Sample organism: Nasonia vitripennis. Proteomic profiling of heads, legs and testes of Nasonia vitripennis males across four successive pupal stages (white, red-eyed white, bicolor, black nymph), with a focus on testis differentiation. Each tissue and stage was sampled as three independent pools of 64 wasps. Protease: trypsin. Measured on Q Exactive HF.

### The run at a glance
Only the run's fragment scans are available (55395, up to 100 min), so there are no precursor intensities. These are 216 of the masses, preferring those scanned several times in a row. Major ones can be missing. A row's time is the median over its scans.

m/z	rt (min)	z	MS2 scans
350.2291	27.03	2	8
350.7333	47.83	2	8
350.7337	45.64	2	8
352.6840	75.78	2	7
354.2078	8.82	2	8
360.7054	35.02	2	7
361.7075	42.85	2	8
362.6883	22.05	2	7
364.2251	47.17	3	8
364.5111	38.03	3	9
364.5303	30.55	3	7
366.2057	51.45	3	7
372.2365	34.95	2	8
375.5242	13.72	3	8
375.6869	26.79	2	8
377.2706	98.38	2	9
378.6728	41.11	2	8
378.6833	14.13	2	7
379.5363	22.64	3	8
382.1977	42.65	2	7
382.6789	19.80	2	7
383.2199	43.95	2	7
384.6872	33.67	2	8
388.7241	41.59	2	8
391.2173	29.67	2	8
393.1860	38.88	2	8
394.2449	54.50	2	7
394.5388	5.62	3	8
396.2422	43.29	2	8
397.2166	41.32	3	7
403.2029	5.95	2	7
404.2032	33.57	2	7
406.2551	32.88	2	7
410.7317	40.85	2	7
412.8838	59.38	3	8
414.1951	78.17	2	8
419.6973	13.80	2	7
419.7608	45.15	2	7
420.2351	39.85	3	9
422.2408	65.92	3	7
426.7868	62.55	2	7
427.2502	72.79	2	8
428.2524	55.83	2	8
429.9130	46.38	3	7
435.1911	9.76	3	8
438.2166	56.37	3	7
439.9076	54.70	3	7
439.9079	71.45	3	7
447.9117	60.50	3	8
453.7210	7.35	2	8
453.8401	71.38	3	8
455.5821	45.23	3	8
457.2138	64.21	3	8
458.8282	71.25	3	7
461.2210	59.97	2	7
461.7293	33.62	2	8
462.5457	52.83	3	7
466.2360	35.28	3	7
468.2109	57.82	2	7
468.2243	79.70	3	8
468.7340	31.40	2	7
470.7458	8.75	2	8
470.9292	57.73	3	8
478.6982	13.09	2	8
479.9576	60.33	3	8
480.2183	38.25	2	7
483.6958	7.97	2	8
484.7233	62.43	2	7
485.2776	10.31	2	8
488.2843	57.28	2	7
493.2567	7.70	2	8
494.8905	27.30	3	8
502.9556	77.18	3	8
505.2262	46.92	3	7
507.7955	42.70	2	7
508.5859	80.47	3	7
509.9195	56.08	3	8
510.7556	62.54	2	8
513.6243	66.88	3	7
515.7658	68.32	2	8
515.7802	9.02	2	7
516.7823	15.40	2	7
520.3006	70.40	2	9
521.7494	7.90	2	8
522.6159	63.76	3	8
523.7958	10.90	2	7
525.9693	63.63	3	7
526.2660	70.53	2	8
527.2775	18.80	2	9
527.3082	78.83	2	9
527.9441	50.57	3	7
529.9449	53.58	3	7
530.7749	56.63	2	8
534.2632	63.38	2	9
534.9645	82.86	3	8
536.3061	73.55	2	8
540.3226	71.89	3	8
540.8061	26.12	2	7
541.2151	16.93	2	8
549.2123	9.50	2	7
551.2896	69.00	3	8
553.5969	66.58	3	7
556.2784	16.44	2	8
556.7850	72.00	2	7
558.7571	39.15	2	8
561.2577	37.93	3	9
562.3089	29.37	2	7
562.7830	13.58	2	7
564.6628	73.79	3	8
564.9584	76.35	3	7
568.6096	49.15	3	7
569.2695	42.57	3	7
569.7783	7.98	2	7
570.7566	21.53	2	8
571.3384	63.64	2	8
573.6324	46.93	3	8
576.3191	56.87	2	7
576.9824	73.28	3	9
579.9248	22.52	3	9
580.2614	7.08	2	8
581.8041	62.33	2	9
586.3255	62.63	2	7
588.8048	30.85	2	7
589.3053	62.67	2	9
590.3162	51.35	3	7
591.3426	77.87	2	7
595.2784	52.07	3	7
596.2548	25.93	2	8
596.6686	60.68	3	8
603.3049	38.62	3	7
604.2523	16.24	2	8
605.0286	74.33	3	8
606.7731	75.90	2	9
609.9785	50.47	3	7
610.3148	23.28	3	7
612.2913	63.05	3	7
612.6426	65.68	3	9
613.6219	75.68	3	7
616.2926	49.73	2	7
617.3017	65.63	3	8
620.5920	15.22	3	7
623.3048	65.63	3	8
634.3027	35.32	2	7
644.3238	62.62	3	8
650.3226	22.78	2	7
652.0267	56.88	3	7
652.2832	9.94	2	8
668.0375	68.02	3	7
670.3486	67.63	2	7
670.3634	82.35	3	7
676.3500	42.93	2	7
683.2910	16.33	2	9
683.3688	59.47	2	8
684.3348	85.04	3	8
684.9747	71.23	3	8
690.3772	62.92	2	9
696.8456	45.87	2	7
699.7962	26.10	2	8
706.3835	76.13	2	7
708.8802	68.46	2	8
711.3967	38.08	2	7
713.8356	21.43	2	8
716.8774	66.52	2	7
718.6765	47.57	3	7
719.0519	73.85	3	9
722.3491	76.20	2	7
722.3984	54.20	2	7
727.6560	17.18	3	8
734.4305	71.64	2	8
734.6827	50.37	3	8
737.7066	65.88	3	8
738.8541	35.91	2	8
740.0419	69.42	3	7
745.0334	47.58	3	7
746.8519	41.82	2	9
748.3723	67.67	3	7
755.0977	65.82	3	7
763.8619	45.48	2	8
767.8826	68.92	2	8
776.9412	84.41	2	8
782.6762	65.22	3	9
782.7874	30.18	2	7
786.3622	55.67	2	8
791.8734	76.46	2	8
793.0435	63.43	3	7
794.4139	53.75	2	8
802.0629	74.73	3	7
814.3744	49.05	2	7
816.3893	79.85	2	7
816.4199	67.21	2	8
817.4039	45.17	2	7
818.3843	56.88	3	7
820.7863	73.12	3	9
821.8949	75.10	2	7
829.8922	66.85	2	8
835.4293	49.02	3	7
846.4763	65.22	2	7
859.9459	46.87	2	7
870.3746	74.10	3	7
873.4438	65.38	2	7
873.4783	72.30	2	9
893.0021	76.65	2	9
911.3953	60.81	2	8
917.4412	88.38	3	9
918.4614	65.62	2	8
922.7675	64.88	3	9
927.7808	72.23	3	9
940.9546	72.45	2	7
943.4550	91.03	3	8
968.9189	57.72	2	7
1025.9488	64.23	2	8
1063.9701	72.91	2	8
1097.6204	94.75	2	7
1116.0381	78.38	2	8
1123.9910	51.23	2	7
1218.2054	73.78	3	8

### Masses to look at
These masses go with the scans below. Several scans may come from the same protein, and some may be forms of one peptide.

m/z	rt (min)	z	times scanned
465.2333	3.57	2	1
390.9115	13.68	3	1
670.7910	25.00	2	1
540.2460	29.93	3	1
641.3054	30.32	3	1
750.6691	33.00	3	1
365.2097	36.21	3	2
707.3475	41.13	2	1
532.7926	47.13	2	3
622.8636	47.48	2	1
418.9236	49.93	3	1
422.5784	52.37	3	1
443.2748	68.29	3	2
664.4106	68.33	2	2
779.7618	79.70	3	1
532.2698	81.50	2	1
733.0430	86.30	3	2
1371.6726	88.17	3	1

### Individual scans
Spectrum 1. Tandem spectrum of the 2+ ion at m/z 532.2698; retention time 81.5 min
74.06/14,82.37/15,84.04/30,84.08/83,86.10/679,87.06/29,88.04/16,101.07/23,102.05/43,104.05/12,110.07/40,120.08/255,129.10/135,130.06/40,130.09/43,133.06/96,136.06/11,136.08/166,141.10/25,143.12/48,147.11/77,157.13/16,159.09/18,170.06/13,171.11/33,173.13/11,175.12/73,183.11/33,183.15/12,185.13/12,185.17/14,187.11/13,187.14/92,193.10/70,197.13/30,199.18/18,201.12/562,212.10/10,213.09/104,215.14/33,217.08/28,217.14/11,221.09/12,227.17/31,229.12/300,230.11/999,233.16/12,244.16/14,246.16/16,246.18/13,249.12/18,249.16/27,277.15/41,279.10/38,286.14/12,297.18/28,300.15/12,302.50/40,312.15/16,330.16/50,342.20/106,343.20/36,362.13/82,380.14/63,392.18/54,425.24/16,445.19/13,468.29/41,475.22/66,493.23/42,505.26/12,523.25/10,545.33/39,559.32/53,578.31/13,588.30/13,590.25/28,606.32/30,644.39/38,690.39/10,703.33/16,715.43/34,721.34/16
Peak annotations:
230.11,y2
86.10,immonium L/I
201.12,a2
229.12,b2
136.08,immonium Y
342.20,b3
213.09,y2-NH3
133.06,y1
187.14,internal TL-CO
362.13,internal YDT-H2O
380.14,internal YDT
392.18,internal LYD
330.16,internal DTL
493.23,internal LYDT
277.15,internal LY
279.10,internal YD
343.20,y3
215.14,internal TL
227.17,internal IL
197.13,internal TL-H2O
87.06,immonium N
217.08,internal DT
249.16,internal LY-CO
199.18,internal IL-CO
721.34,b6
703.33,b6-H2O
88.04,a1
312.15,internal DTL-H2O
74.06,immonium T
505.26,b4
212.10,y2-H2O
First choice: DILYDTLPN (0.99)

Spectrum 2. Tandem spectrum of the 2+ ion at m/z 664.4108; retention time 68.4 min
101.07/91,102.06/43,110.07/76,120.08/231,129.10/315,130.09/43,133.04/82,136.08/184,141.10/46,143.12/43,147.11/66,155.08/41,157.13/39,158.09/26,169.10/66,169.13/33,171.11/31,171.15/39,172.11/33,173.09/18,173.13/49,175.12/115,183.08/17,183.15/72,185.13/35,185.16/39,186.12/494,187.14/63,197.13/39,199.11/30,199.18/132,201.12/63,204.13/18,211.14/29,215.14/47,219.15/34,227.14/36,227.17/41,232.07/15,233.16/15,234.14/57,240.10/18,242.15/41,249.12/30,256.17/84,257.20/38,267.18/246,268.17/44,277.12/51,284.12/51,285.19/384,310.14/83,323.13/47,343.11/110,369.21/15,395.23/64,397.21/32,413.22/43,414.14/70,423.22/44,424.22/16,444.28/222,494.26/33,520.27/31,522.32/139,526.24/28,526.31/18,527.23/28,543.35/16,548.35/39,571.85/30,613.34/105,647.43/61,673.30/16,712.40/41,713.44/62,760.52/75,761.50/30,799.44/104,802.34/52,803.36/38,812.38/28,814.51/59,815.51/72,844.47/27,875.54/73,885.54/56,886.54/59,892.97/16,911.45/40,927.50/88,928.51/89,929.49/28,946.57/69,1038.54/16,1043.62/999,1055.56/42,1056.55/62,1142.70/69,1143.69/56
Peak annotations:
1043.62,y9
186.12,b2
285.19,b3
267.18,b3-H2O
120.08,immonium F
522.32,y9^2
199.18,internal II-CO
175.12,y1
760.52,y6
875.54,y7
946.57,y8
1142.70,y10
169.10,b2-NH3
647.43,y5
284.12,internal PAD
268.17,b3-NH3
227.17,internal II
197.13,internal VP
548.35,y4
257.20,a3
169.13,internal VP-CO
397.21,internal PADI
571.85,y10^2
158.09,y1-NH3
First choice: GKVPADIVFIIR (0.99)

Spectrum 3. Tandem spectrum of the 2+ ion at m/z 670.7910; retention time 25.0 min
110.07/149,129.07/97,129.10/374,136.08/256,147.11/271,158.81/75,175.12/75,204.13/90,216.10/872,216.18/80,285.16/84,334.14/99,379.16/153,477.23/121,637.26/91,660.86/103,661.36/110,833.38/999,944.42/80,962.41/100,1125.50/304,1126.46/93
Peak annotations:
833.38,y8
216.10,b2
129.10,y1-H2O
1125.50,y10
147.11,y1
136.08,immonium Y
379.16,b3
477.23,y5
962.41,y9
637.26,y6
204.13,y2
944.42,y9-H2O
First choice: TNYEPVC[Carbamidomethyl]GTDGK (0.99)

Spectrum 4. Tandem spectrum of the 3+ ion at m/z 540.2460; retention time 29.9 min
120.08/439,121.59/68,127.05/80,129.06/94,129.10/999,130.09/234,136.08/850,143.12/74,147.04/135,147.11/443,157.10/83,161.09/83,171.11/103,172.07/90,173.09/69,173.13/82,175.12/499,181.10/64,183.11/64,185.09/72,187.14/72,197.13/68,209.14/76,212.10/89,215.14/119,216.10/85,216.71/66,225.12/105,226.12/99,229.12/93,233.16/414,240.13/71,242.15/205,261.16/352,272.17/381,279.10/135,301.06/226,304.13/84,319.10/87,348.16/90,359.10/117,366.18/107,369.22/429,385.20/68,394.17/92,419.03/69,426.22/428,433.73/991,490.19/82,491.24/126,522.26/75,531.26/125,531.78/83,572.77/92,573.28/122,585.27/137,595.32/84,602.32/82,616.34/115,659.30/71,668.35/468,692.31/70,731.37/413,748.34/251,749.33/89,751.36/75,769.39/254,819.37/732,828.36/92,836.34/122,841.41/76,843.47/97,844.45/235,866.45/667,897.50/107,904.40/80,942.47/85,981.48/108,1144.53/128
Peak annotations:
433.73,y7^2
136.08,immonium Y
866.45,y7
175.12,y1
668.35,y5
426.22,y3
769.39,y6
1144.53,y9
491.24,y8^2
359.10,b4-NH3
981.48,y8
572.77,y9^2
172.07,b2
319.10,b3
304.13,internal M[Oxidation]GV
385.20,y6^2
First choice: GNM[Oxidation]GVYDPTEIHNR (0.99)

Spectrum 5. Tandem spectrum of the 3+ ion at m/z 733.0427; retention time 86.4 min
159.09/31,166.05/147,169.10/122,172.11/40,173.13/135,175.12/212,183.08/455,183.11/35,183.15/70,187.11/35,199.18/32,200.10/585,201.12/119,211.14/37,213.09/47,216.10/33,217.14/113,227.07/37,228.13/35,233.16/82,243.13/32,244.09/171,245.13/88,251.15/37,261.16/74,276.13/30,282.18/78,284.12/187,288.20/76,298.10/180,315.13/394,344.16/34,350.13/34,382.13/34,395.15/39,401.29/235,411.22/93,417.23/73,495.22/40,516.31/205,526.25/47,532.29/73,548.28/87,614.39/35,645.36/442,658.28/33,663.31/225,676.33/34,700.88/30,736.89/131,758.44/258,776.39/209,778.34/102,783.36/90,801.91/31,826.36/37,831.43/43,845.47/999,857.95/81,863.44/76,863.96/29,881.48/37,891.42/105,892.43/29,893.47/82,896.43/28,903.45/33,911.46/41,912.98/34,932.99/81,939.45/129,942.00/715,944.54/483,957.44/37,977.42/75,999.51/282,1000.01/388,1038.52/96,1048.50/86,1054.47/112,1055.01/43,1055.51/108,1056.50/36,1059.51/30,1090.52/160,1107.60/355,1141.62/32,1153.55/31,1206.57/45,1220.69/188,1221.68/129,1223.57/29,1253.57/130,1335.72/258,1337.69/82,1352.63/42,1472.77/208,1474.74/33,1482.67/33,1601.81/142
Peak annotations:
845.47,y7
942.00,y16^2
200.10,b2
944.54,y8
183.08,b2-NH3
645.36,y5
315.13,b3
1000.01,y17^2 M+1
1107.60,y9
999.51,y17^2
758.44,y6
1335.72,y11
401.29,y3
663.31,internal PAIEHD
175.12,y1
1472.77,y12
516.31,y4
1220.69,y10
284.12,internal DPA
298.10,b3-NH3
244.09,internal QD
1090.52,b10
1601.81,y13
173.13,internal SL-CO
736.89,y12^2
1253.57,b11
169.10,internal PA
201.12,internal SL
411.22,internal PAIE
548.28,internal PAIEH
893.47,y15^2
932.99,y16-H2O^2
857.95,y14^2
282.18,internal PAI
288.20,y2
977.42,b9
213.09,internal DP
1055.01,y18-NH3^2
1352.63,b12
172.11,a2
495.22,internal IEHD
395.15,b4-NH3
187.11,internal VS
183.11,internal SL-H2O
382.13,internal EHD
216.10,internal QD-CO
243.13,internal IE
First choice: AQDPAIEHDLYVSLEDILR (0.99)

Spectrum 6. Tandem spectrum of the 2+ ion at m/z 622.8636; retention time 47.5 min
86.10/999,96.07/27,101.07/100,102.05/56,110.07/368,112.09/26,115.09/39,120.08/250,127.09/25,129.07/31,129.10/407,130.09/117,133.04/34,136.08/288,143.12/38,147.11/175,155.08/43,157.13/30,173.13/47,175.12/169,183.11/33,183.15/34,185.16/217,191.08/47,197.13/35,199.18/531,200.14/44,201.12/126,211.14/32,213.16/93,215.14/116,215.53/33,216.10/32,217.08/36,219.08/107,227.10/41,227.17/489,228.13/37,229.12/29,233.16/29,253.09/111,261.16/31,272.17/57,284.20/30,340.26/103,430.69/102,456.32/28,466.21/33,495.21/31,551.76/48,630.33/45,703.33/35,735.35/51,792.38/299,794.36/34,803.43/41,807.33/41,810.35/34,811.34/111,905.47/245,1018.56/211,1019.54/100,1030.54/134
Peak annotations:
86.10,immonium L/I
199.18,a2
227.17,b2
129.10,y1-H2O
792.38,y8
905.47,y9
1018.56,y10
147.11,y1
130.09,y1-NH3
340.26,b3
101.07,immonium Q
735.35,y7
216.10,internal NT
284.20,internal ILG
First choice: LIILGNTGSQTK (0.90)

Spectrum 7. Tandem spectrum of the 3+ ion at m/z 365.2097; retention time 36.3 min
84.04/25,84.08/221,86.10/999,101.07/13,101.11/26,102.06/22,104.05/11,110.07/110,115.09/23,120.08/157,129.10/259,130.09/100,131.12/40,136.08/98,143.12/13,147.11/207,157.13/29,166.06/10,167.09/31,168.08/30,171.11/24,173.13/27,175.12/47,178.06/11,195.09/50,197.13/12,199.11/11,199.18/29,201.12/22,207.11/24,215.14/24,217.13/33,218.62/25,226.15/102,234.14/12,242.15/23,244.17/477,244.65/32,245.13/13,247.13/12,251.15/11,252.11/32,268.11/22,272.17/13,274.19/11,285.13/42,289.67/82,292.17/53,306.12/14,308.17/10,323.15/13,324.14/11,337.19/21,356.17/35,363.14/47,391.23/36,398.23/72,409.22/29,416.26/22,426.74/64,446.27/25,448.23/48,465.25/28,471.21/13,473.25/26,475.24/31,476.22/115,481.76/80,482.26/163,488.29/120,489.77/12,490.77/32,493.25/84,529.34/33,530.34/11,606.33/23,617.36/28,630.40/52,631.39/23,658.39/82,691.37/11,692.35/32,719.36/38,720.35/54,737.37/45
Peak annotations:
86.10,immonium L/I
244.17,y2
129.10,y1-H2O
84.08,immonium K-NH3
147.11,y1
482.26,y9-NH3^2
120.08,immonium F
488.29,y4
476.22,b5-NH3
110.07,immonium H
226.15,y2-H2O
130.09,y1-NH3
493.25,b5
658.39,y6
398.23,y7^2
426.74,y8^2
195.09,internal GH
391.23,y3
217.13,internal PF-CO
244.65,y4^2
252.11,internal GHG
490.77,y9^2
167.09,internal GH-CO
475.24,b5-H2O
465.25,b9-H2O^2
101.11,immonium K
218.62,b4^2
84.04,immonium Q-NH3
171.11,internal GL
606.33,b6
242.15,b2
101.07,immonium Q
143.12,internal GL-CO
323.15,internal QGH
245.13,internal PF
247.13,b5^2
308.17,internal HGL
First choice: IQGHGLPFPK (0.99)

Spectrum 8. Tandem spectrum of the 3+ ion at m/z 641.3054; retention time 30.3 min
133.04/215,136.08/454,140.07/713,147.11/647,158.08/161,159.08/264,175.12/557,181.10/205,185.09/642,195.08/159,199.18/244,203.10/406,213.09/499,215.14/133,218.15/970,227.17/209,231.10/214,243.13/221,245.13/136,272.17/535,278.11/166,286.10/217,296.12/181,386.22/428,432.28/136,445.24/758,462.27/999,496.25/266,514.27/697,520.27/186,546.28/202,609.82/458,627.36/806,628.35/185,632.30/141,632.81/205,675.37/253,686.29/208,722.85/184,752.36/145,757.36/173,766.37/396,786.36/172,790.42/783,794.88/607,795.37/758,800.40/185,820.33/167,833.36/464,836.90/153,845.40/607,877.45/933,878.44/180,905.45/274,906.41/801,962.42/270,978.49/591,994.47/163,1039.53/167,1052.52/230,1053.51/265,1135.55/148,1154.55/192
Peak annotations: none made
First choice: none found

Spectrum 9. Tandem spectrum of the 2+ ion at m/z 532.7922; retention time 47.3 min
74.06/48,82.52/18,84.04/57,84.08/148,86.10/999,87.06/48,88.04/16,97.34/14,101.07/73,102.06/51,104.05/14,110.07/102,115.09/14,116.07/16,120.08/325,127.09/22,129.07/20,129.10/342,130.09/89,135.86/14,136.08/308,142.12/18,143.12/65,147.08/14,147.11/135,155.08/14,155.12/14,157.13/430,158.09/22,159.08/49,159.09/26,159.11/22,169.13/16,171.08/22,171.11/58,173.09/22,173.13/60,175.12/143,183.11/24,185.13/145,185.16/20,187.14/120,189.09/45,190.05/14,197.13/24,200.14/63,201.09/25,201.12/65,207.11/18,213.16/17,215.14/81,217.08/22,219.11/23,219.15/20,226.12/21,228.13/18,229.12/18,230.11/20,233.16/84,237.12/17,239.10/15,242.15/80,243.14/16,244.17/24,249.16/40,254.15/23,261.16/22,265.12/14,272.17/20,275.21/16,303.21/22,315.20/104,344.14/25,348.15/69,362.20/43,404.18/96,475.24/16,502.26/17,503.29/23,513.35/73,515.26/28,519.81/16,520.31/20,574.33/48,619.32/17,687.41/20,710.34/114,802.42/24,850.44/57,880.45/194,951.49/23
Peak annotations:
86.10,immonium L/I
157.13,a2
129.10,y1-H2O
120.08,immonium F
880.45,y8
84.08,immonium K-NH3
185.13,b2
147.11,y1
710.34,y6
130.09,y1-NH3
242.15,b3
201.12,internal LS
143.12,internal IG-CO
173.13,internal LS-CO
171.11,internal IG
87.06,immonium N
74.06,immonium T
362.20,y3
183.11,internal LS-H2O
First choice: AIGLSNFNTK (0.85)

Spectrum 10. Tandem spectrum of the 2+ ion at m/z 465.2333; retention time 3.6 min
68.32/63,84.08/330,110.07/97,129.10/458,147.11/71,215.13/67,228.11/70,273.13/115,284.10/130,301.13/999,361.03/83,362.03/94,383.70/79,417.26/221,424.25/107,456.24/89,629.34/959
Peak annotations:
301.13,b2
629.34,y5
84.08,immonium K-NH3
417.26,y3
273.13,a2
110.07,immonium H
383.70,y6^2
First choice: YHPDKNR (0.95)

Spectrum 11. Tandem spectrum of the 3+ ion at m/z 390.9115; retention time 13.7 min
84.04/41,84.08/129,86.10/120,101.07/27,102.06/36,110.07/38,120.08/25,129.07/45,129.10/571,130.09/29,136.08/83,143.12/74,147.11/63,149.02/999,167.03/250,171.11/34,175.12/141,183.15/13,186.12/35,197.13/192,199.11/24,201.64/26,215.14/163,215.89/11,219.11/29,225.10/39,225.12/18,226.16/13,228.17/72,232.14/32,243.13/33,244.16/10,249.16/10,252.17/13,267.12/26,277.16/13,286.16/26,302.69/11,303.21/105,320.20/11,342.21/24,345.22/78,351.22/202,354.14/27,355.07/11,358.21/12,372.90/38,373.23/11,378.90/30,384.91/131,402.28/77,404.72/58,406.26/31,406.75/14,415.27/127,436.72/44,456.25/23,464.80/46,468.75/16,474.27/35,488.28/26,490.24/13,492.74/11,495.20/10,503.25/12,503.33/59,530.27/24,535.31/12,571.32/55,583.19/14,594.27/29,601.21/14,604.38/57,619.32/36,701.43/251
Peak annotations:
701.43,y6
351.22,y6^2
215.14,a2
175.12,y1
384.91,parent-H2O^3
84.08,immonium K-NH3
415.27,y7^2
86.10,immonium L/I
303.21,y2
402.28,y3
503.33,y4
604.38,y5
464.80,y8^2
84.04,immonium E-H2O
102.06,a1
243.13,b2
406.26,y7-H2O^2
201.64,y3^2
342.21,y6-H2O^2
225.12,b2-H2O
406.75,y7-NH3^2
252.17,y4^2
302.69,y5^2
First choice: EIVKPTTVKR (0.99)

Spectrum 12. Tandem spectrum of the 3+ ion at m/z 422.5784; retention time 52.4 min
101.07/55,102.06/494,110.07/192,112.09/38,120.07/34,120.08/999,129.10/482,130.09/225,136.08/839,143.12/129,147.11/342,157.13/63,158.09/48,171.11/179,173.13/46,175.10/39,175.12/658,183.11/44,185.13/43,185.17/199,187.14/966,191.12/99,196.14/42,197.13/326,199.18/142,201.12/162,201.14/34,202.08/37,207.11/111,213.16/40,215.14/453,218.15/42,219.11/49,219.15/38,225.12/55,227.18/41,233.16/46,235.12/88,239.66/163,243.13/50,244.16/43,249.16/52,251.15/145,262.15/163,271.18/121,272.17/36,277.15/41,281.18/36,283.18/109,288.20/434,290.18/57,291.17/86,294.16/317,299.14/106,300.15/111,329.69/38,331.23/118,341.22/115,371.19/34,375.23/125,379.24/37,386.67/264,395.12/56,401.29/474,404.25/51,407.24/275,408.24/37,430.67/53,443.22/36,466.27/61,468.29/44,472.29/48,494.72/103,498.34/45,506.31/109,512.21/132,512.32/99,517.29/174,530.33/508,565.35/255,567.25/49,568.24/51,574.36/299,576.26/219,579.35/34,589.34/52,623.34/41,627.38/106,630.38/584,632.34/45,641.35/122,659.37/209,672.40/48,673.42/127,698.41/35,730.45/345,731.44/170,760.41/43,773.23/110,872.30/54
Peak annotations:
175.12,y1
530.33,y4
102.06,immonium E
129.10,a2
401.29,y3
288.20,y2
294.16,b3
407.24,b4
659.37,y5
110.07,immonium H
641.35,y5-H2O
271.18,y2-NH3
506.31,b5
512.32,y4-H2O
589.34,b6-H2O
158.09,y1-NH3
760.41,y6
112.09,immonium R-NH3
379.24,a4
201.14,y3^2
First choice: GVHLVTEEILR (0.99)
Probably co-isolated: TLIADLAK [z=2] - y1 147.11, b2 215.14, y2 218.15, y3 331.23, y5 517.29, y6 630.38, b7 698.41

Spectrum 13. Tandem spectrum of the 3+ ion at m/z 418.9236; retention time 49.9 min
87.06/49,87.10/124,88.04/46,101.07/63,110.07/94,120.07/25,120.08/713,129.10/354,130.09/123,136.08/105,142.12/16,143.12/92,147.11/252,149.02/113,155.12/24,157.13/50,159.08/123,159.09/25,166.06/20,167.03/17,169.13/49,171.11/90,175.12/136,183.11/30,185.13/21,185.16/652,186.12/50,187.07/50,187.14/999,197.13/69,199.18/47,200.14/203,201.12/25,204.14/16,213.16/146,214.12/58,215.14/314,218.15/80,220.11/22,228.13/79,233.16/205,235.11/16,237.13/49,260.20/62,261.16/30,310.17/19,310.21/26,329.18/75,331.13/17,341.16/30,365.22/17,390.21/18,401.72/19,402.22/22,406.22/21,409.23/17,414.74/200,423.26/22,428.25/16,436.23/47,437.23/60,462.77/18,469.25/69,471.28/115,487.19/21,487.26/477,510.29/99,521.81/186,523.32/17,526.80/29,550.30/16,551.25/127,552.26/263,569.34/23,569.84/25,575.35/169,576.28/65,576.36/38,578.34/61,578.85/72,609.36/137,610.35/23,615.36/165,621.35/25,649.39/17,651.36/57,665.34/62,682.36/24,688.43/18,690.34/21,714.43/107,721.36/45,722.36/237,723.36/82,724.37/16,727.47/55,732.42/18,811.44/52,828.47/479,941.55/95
Peak annotations:
185.16,a2
828.47,y7
487.26,y4
129.10,y1-H2O
147.11,y1
414.74,y7^2
521.81,y9^2
615.36,y5
213.16,b2
130.09,y1-NH3
471.28,y8^2
714.43,y6
941.55,y8
329.18,internal TIN
578.85,y10^2 M+1
578.34,y10^2
811.44,y7-NH3
87.06,immonium N
341.16,internal PGW
159.09,immonium W
569.84,y10-H2O^2 M+1
569.34,y10-H2O^2
406.22,y7-NH3^2
462.77,y8-NH3^2
390.21,y3
523.32,b5-H2O
428.25,internal TINV
First choice: VLTINVKPGWK (0.99)

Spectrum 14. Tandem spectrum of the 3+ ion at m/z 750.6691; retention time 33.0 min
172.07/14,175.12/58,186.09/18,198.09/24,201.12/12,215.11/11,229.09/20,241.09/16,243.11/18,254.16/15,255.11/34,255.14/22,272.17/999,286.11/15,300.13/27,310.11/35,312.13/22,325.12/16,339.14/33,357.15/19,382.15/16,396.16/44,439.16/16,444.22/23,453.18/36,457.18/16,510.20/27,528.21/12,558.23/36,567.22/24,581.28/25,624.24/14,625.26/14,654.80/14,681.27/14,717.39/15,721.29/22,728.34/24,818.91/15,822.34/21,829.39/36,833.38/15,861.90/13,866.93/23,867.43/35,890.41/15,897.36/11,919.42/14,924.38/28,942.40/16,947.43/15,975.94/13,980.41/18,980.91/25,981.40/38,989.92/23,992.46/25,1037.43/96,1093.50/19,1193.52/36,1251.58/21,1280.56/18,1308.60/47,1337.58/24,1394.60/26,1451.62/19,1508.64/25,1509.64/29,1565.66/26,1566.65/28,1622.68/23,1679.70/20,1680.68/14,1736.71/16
Peak annotations:
272.17,y2
175.12,y1
1308.60,y12
396.16,b7-H2O
981.40,b16-H2O
453.18,b8-H2O
829.39,y7
310.11,internal HGD
339.14,b6-H2O
924.38,b15-H2O
300.13,b5
510.20,b9-H2O
992.46,y8
980.91,b25-H2O^2
581.28,y5
728.34,y6
567.22,b10-H2O
989.92,b25^2
444.22,y4
255.14,y2-NH3
1251.58,y11
229.09,internal GGGG
357.15,b6
1093.50,y9
243.11,b4
186.09,b3
942.40,b15
457.18,internal FHGD
833.38,y17^2
947.43,y21^2
254.16,y2-H2O
890.41,y19^2
681.27,b12-H2O
624.24,b11-H2O
172.07,internal GGG
654.80,y12^2
861.90,y18^2
975.94,y22^2
528.21,b9
215.11,a4
First choice: GGAGGGGGGGGGSGVGGTTYTFHGDPR (0.99)

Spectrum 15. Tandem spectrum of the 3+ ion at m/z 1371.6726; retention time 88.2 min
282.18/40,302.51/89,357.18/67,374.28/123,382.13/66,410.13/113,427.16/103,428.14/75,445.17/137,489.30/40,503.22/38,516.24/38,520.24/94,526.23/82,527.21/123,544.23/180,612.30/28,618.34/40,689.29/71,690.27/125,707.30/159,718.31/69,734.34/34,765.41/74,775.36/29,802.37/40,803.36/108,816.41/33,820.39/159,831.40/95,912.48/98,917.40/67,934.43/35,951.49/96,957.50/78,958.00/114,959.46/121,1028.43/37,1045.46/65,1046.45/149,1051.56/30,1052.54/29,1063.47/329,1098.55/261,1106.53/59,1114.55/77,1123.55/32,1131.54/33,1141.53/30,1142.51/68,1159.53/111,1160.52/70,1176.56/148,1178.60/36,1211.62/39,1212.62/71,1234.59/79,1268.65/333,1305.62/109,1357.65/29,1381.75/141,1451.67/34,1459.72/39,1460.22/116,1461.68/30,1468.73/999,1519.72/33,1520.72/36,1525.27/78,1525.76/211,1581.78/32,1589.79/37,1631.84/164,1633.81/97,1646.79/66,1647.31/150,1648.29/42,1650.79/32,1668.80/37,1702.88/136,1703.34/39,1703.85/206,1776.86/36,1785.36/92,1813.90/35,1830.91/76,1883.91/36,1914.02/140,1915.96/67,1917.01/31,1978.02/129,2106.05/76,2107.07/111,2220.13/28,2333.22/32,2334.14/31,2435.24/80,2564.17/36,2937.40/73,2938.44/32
Peak annotations: none made
First choice: unassigned

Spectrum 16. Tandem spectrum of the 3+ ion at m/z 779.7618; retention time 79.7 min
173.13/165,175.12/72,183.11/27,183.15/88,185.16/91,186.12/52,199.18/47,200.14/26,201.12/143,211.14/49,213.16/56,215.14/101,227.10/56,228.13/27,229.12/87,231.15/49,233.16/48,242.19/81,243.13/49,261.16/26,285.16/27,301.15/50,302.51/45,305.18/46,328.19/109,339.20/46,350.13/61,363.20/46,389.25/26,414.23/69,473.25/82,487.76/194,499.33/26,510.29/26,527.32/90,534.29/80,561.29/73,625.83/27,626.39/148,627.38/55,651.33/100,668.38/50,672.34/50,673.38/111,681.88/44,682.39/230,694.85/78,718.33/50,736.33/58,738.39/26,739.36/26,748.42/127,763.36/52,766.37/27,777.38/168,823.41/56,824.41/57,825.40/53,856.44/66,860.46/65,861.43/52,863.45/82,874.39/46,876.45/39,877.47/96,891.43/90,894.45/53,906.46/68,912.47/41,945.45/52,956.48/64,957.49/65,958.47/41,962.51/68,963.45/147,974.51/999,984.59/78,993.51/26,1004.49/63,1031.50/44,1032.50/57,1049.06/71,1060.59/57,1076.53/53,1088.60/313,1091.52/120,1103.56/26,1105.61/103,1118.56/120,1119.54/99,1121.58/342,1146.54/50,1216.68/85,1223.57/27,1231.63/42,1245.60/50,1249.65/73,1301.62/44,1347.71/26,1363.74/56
Peak annotations:
974.51,y9
1121.58,y10
1088.60,b10
682.39,b12^2
487.76,y9^2
626.39,b6
201.12,y2-NH3
748.42,y7
673.38,b12-H2O^2
215.14,internal TL
877.47,y8
185.16,internal LV-CO
527.32,b5
229.12,internal DL
1216.68,b11
242.19,internal IK
534.29,y5
561.29,y10^2
414.23,b4
962.51,y17^2
856.44,y15^2
957.49,b9-H2O
350.13,internal SFD
227.10,internal PE
1363.74,b12
213.16,internal LV
186.12,b2
301.15,b3
305.18,y3
681.88,y12^2
510.29,b5-NH3
389.25,internal IKF
1103.56,y10-H2O
499.33,a5
200.14,y2-H2O
First choice: KGDLLVSFDIKFPETLTQSAK (0.99)

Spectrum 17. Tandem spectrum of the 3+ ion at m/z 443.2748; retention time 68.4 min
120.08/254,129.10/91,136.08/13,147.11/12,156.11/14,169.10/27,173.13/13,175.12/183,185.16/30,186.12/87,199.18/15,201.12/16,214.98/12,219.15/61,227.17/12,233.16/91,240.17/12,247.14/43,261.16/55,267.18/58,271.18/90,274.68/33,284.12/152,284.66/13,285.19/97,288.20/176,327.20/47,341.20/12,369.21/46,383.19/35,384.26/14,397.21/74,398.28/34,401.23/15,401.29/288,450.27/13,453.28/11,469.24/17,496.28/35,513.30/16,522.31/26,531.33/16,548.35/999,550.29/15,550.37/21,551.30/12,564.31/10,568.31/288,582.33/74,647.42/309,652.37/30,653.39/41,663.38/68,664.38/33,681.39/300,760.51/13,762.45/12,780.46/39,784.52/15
Same neutral mass as scan 2, in a different charge state and at about the same time. The peaks in common include that scan's b2, b3, y1, y4, y5, y6 and y9^2.
Peak annotations:
548.35,y4
647.42,y5
681.39,b7
401.29,y3
568.31,b6
120.08,immonium F
175.12,y1
288.20,y2
284.12,internal PAD
285.19,b3
233.16,internal FI-CO
271.18,y2-NH3
186.12,b2
397.21,internal PADI
663.38,b7-H2O
219.15,internal VF-CO
267.18,b3-H2O
261.16,internal FI
247.14,internal VF
780.46,b8
496.28,internal PADIV
383.19,internal VPAD
274.68,y4^2
169.10,b2-NH3
522.31,y9^2
531.33,y4-NH3
199.18,internal II-CO
384.26,y3-NH3
760.51,y6
284.66,b6^2
227.17,internal II
762.45,b8-H2O
341.20,b7^2
453.28,b5
First choice: GKVPADIVFIIR (0.99)

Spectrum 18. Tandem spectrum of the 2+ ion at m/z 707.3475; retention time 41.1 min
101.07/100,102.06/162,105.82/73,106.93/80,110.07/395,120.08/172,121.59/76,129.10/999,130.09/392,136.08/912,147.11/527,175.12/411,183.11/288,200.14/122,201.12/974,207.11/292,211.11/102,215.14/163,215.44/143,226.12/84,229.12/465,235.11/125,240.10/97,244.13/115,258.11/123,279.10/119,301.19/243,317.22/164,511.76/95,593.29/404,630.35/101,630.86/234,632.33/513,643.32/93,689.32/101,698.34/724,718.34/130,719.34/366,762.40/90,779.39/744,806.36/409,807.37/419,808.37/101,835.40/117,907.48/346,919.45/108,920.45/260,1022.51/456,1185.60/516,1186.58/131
Peak annotations:
129.10,y1-H2O
201.12,a2
136.08,immonium Y
779.39,y7
698.34,parent-H2O^2
147.11,y1
632.33,y6
229.12,b2
1022.51,y9
593.29,y10^2
130.09,y1-NH3
907.48,y8
120.08,immonium F
317.22,y3
102.06,a1
279.10,internal YD
244.13,internal DK
211.11,b2-H2O
511.76,y9^2
First choice: EVYDKFGEEGLK (0.99)

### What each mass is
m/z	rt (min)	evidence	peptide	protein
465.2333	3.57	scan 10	YHPDKNR	J domain-containing protein (A0A7M7IRE2)
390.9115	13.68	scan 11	EIVKPTTVKR	J domain-containing protein (A0A7M7IRE2)
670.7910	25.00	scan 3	TNYEPVC[Carbamidomethyl]GTDGK	Kazal-like domain-containing protein (A0A7M7QMC3)
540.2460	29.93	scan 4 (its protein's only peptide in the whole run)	GNM[Oxidation]GVYDPTEIHNR	Protein cornichon homolog 4 (A0A7M7G5K3) (rests on one peptide)
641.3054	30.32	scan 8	unassigned	-
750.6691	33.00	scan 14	GGAGGGGGGGGGSGVGGTTYTFHGDPR	J domain-containing protein (A0A7M7IRE2)
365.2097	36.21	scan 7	IQGHGLPFPK	J domain-containing protein (A0A7M7IRE2)
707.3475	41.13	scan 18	EVYDKFGEEGLK	J domain-containing protein (A0A7M7IRE2)
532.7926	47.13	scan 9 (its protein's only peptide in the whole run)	AIGLSNFNTK	NADP-dependent oxidoreductase domain-containing protein (A0A7M7G327) (rests on one peptide)
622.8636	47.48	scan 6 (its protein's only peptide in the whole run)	LIILGNTGSQTK	Uncharacterized protein (A0A7M7GF97) (rests on one peptide)
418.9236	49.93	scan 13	VLTINVKPGWK	J domain-containing protein (A0A7M7IRE2)
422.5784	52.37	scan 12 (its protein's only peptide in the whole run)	GVHLVTEEILR	Uncharacterized protein (A0A7M7Q3Y5) (rests on one peptide)
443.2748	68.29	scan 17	GKVPADIVFIIR	J domain-containing protein (A0A7M7IRE2)
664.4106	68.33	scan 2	GKVPADIVFIIR	J domain-containing protein (A0A7M7IRE2)
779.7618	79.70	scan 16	KGDLLVSFDIKFPETLTQSAK	J domain-containing protein (A0A7M7IRE2)
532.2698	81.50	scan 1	DILYDTLPN	J domain-containing protein (A0A7M7IRE2)
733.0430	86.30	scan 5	AQDPAIEHDLYVSLEDILR	J domain-containing protein (A0A7M7IRE2)
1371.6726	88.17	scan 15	unassigned	-

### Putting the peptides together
- Scans 1, 2, 5, 7, 10, 11, 13, 14, 16, 17 and 18: 10 peptides of J domain-containing protein (A0A7M7IRE2). These scans cover residues 31-37, 62-100, 181-199, 224-234, 250-261, 309-328 and 333-362 of its 362 residues.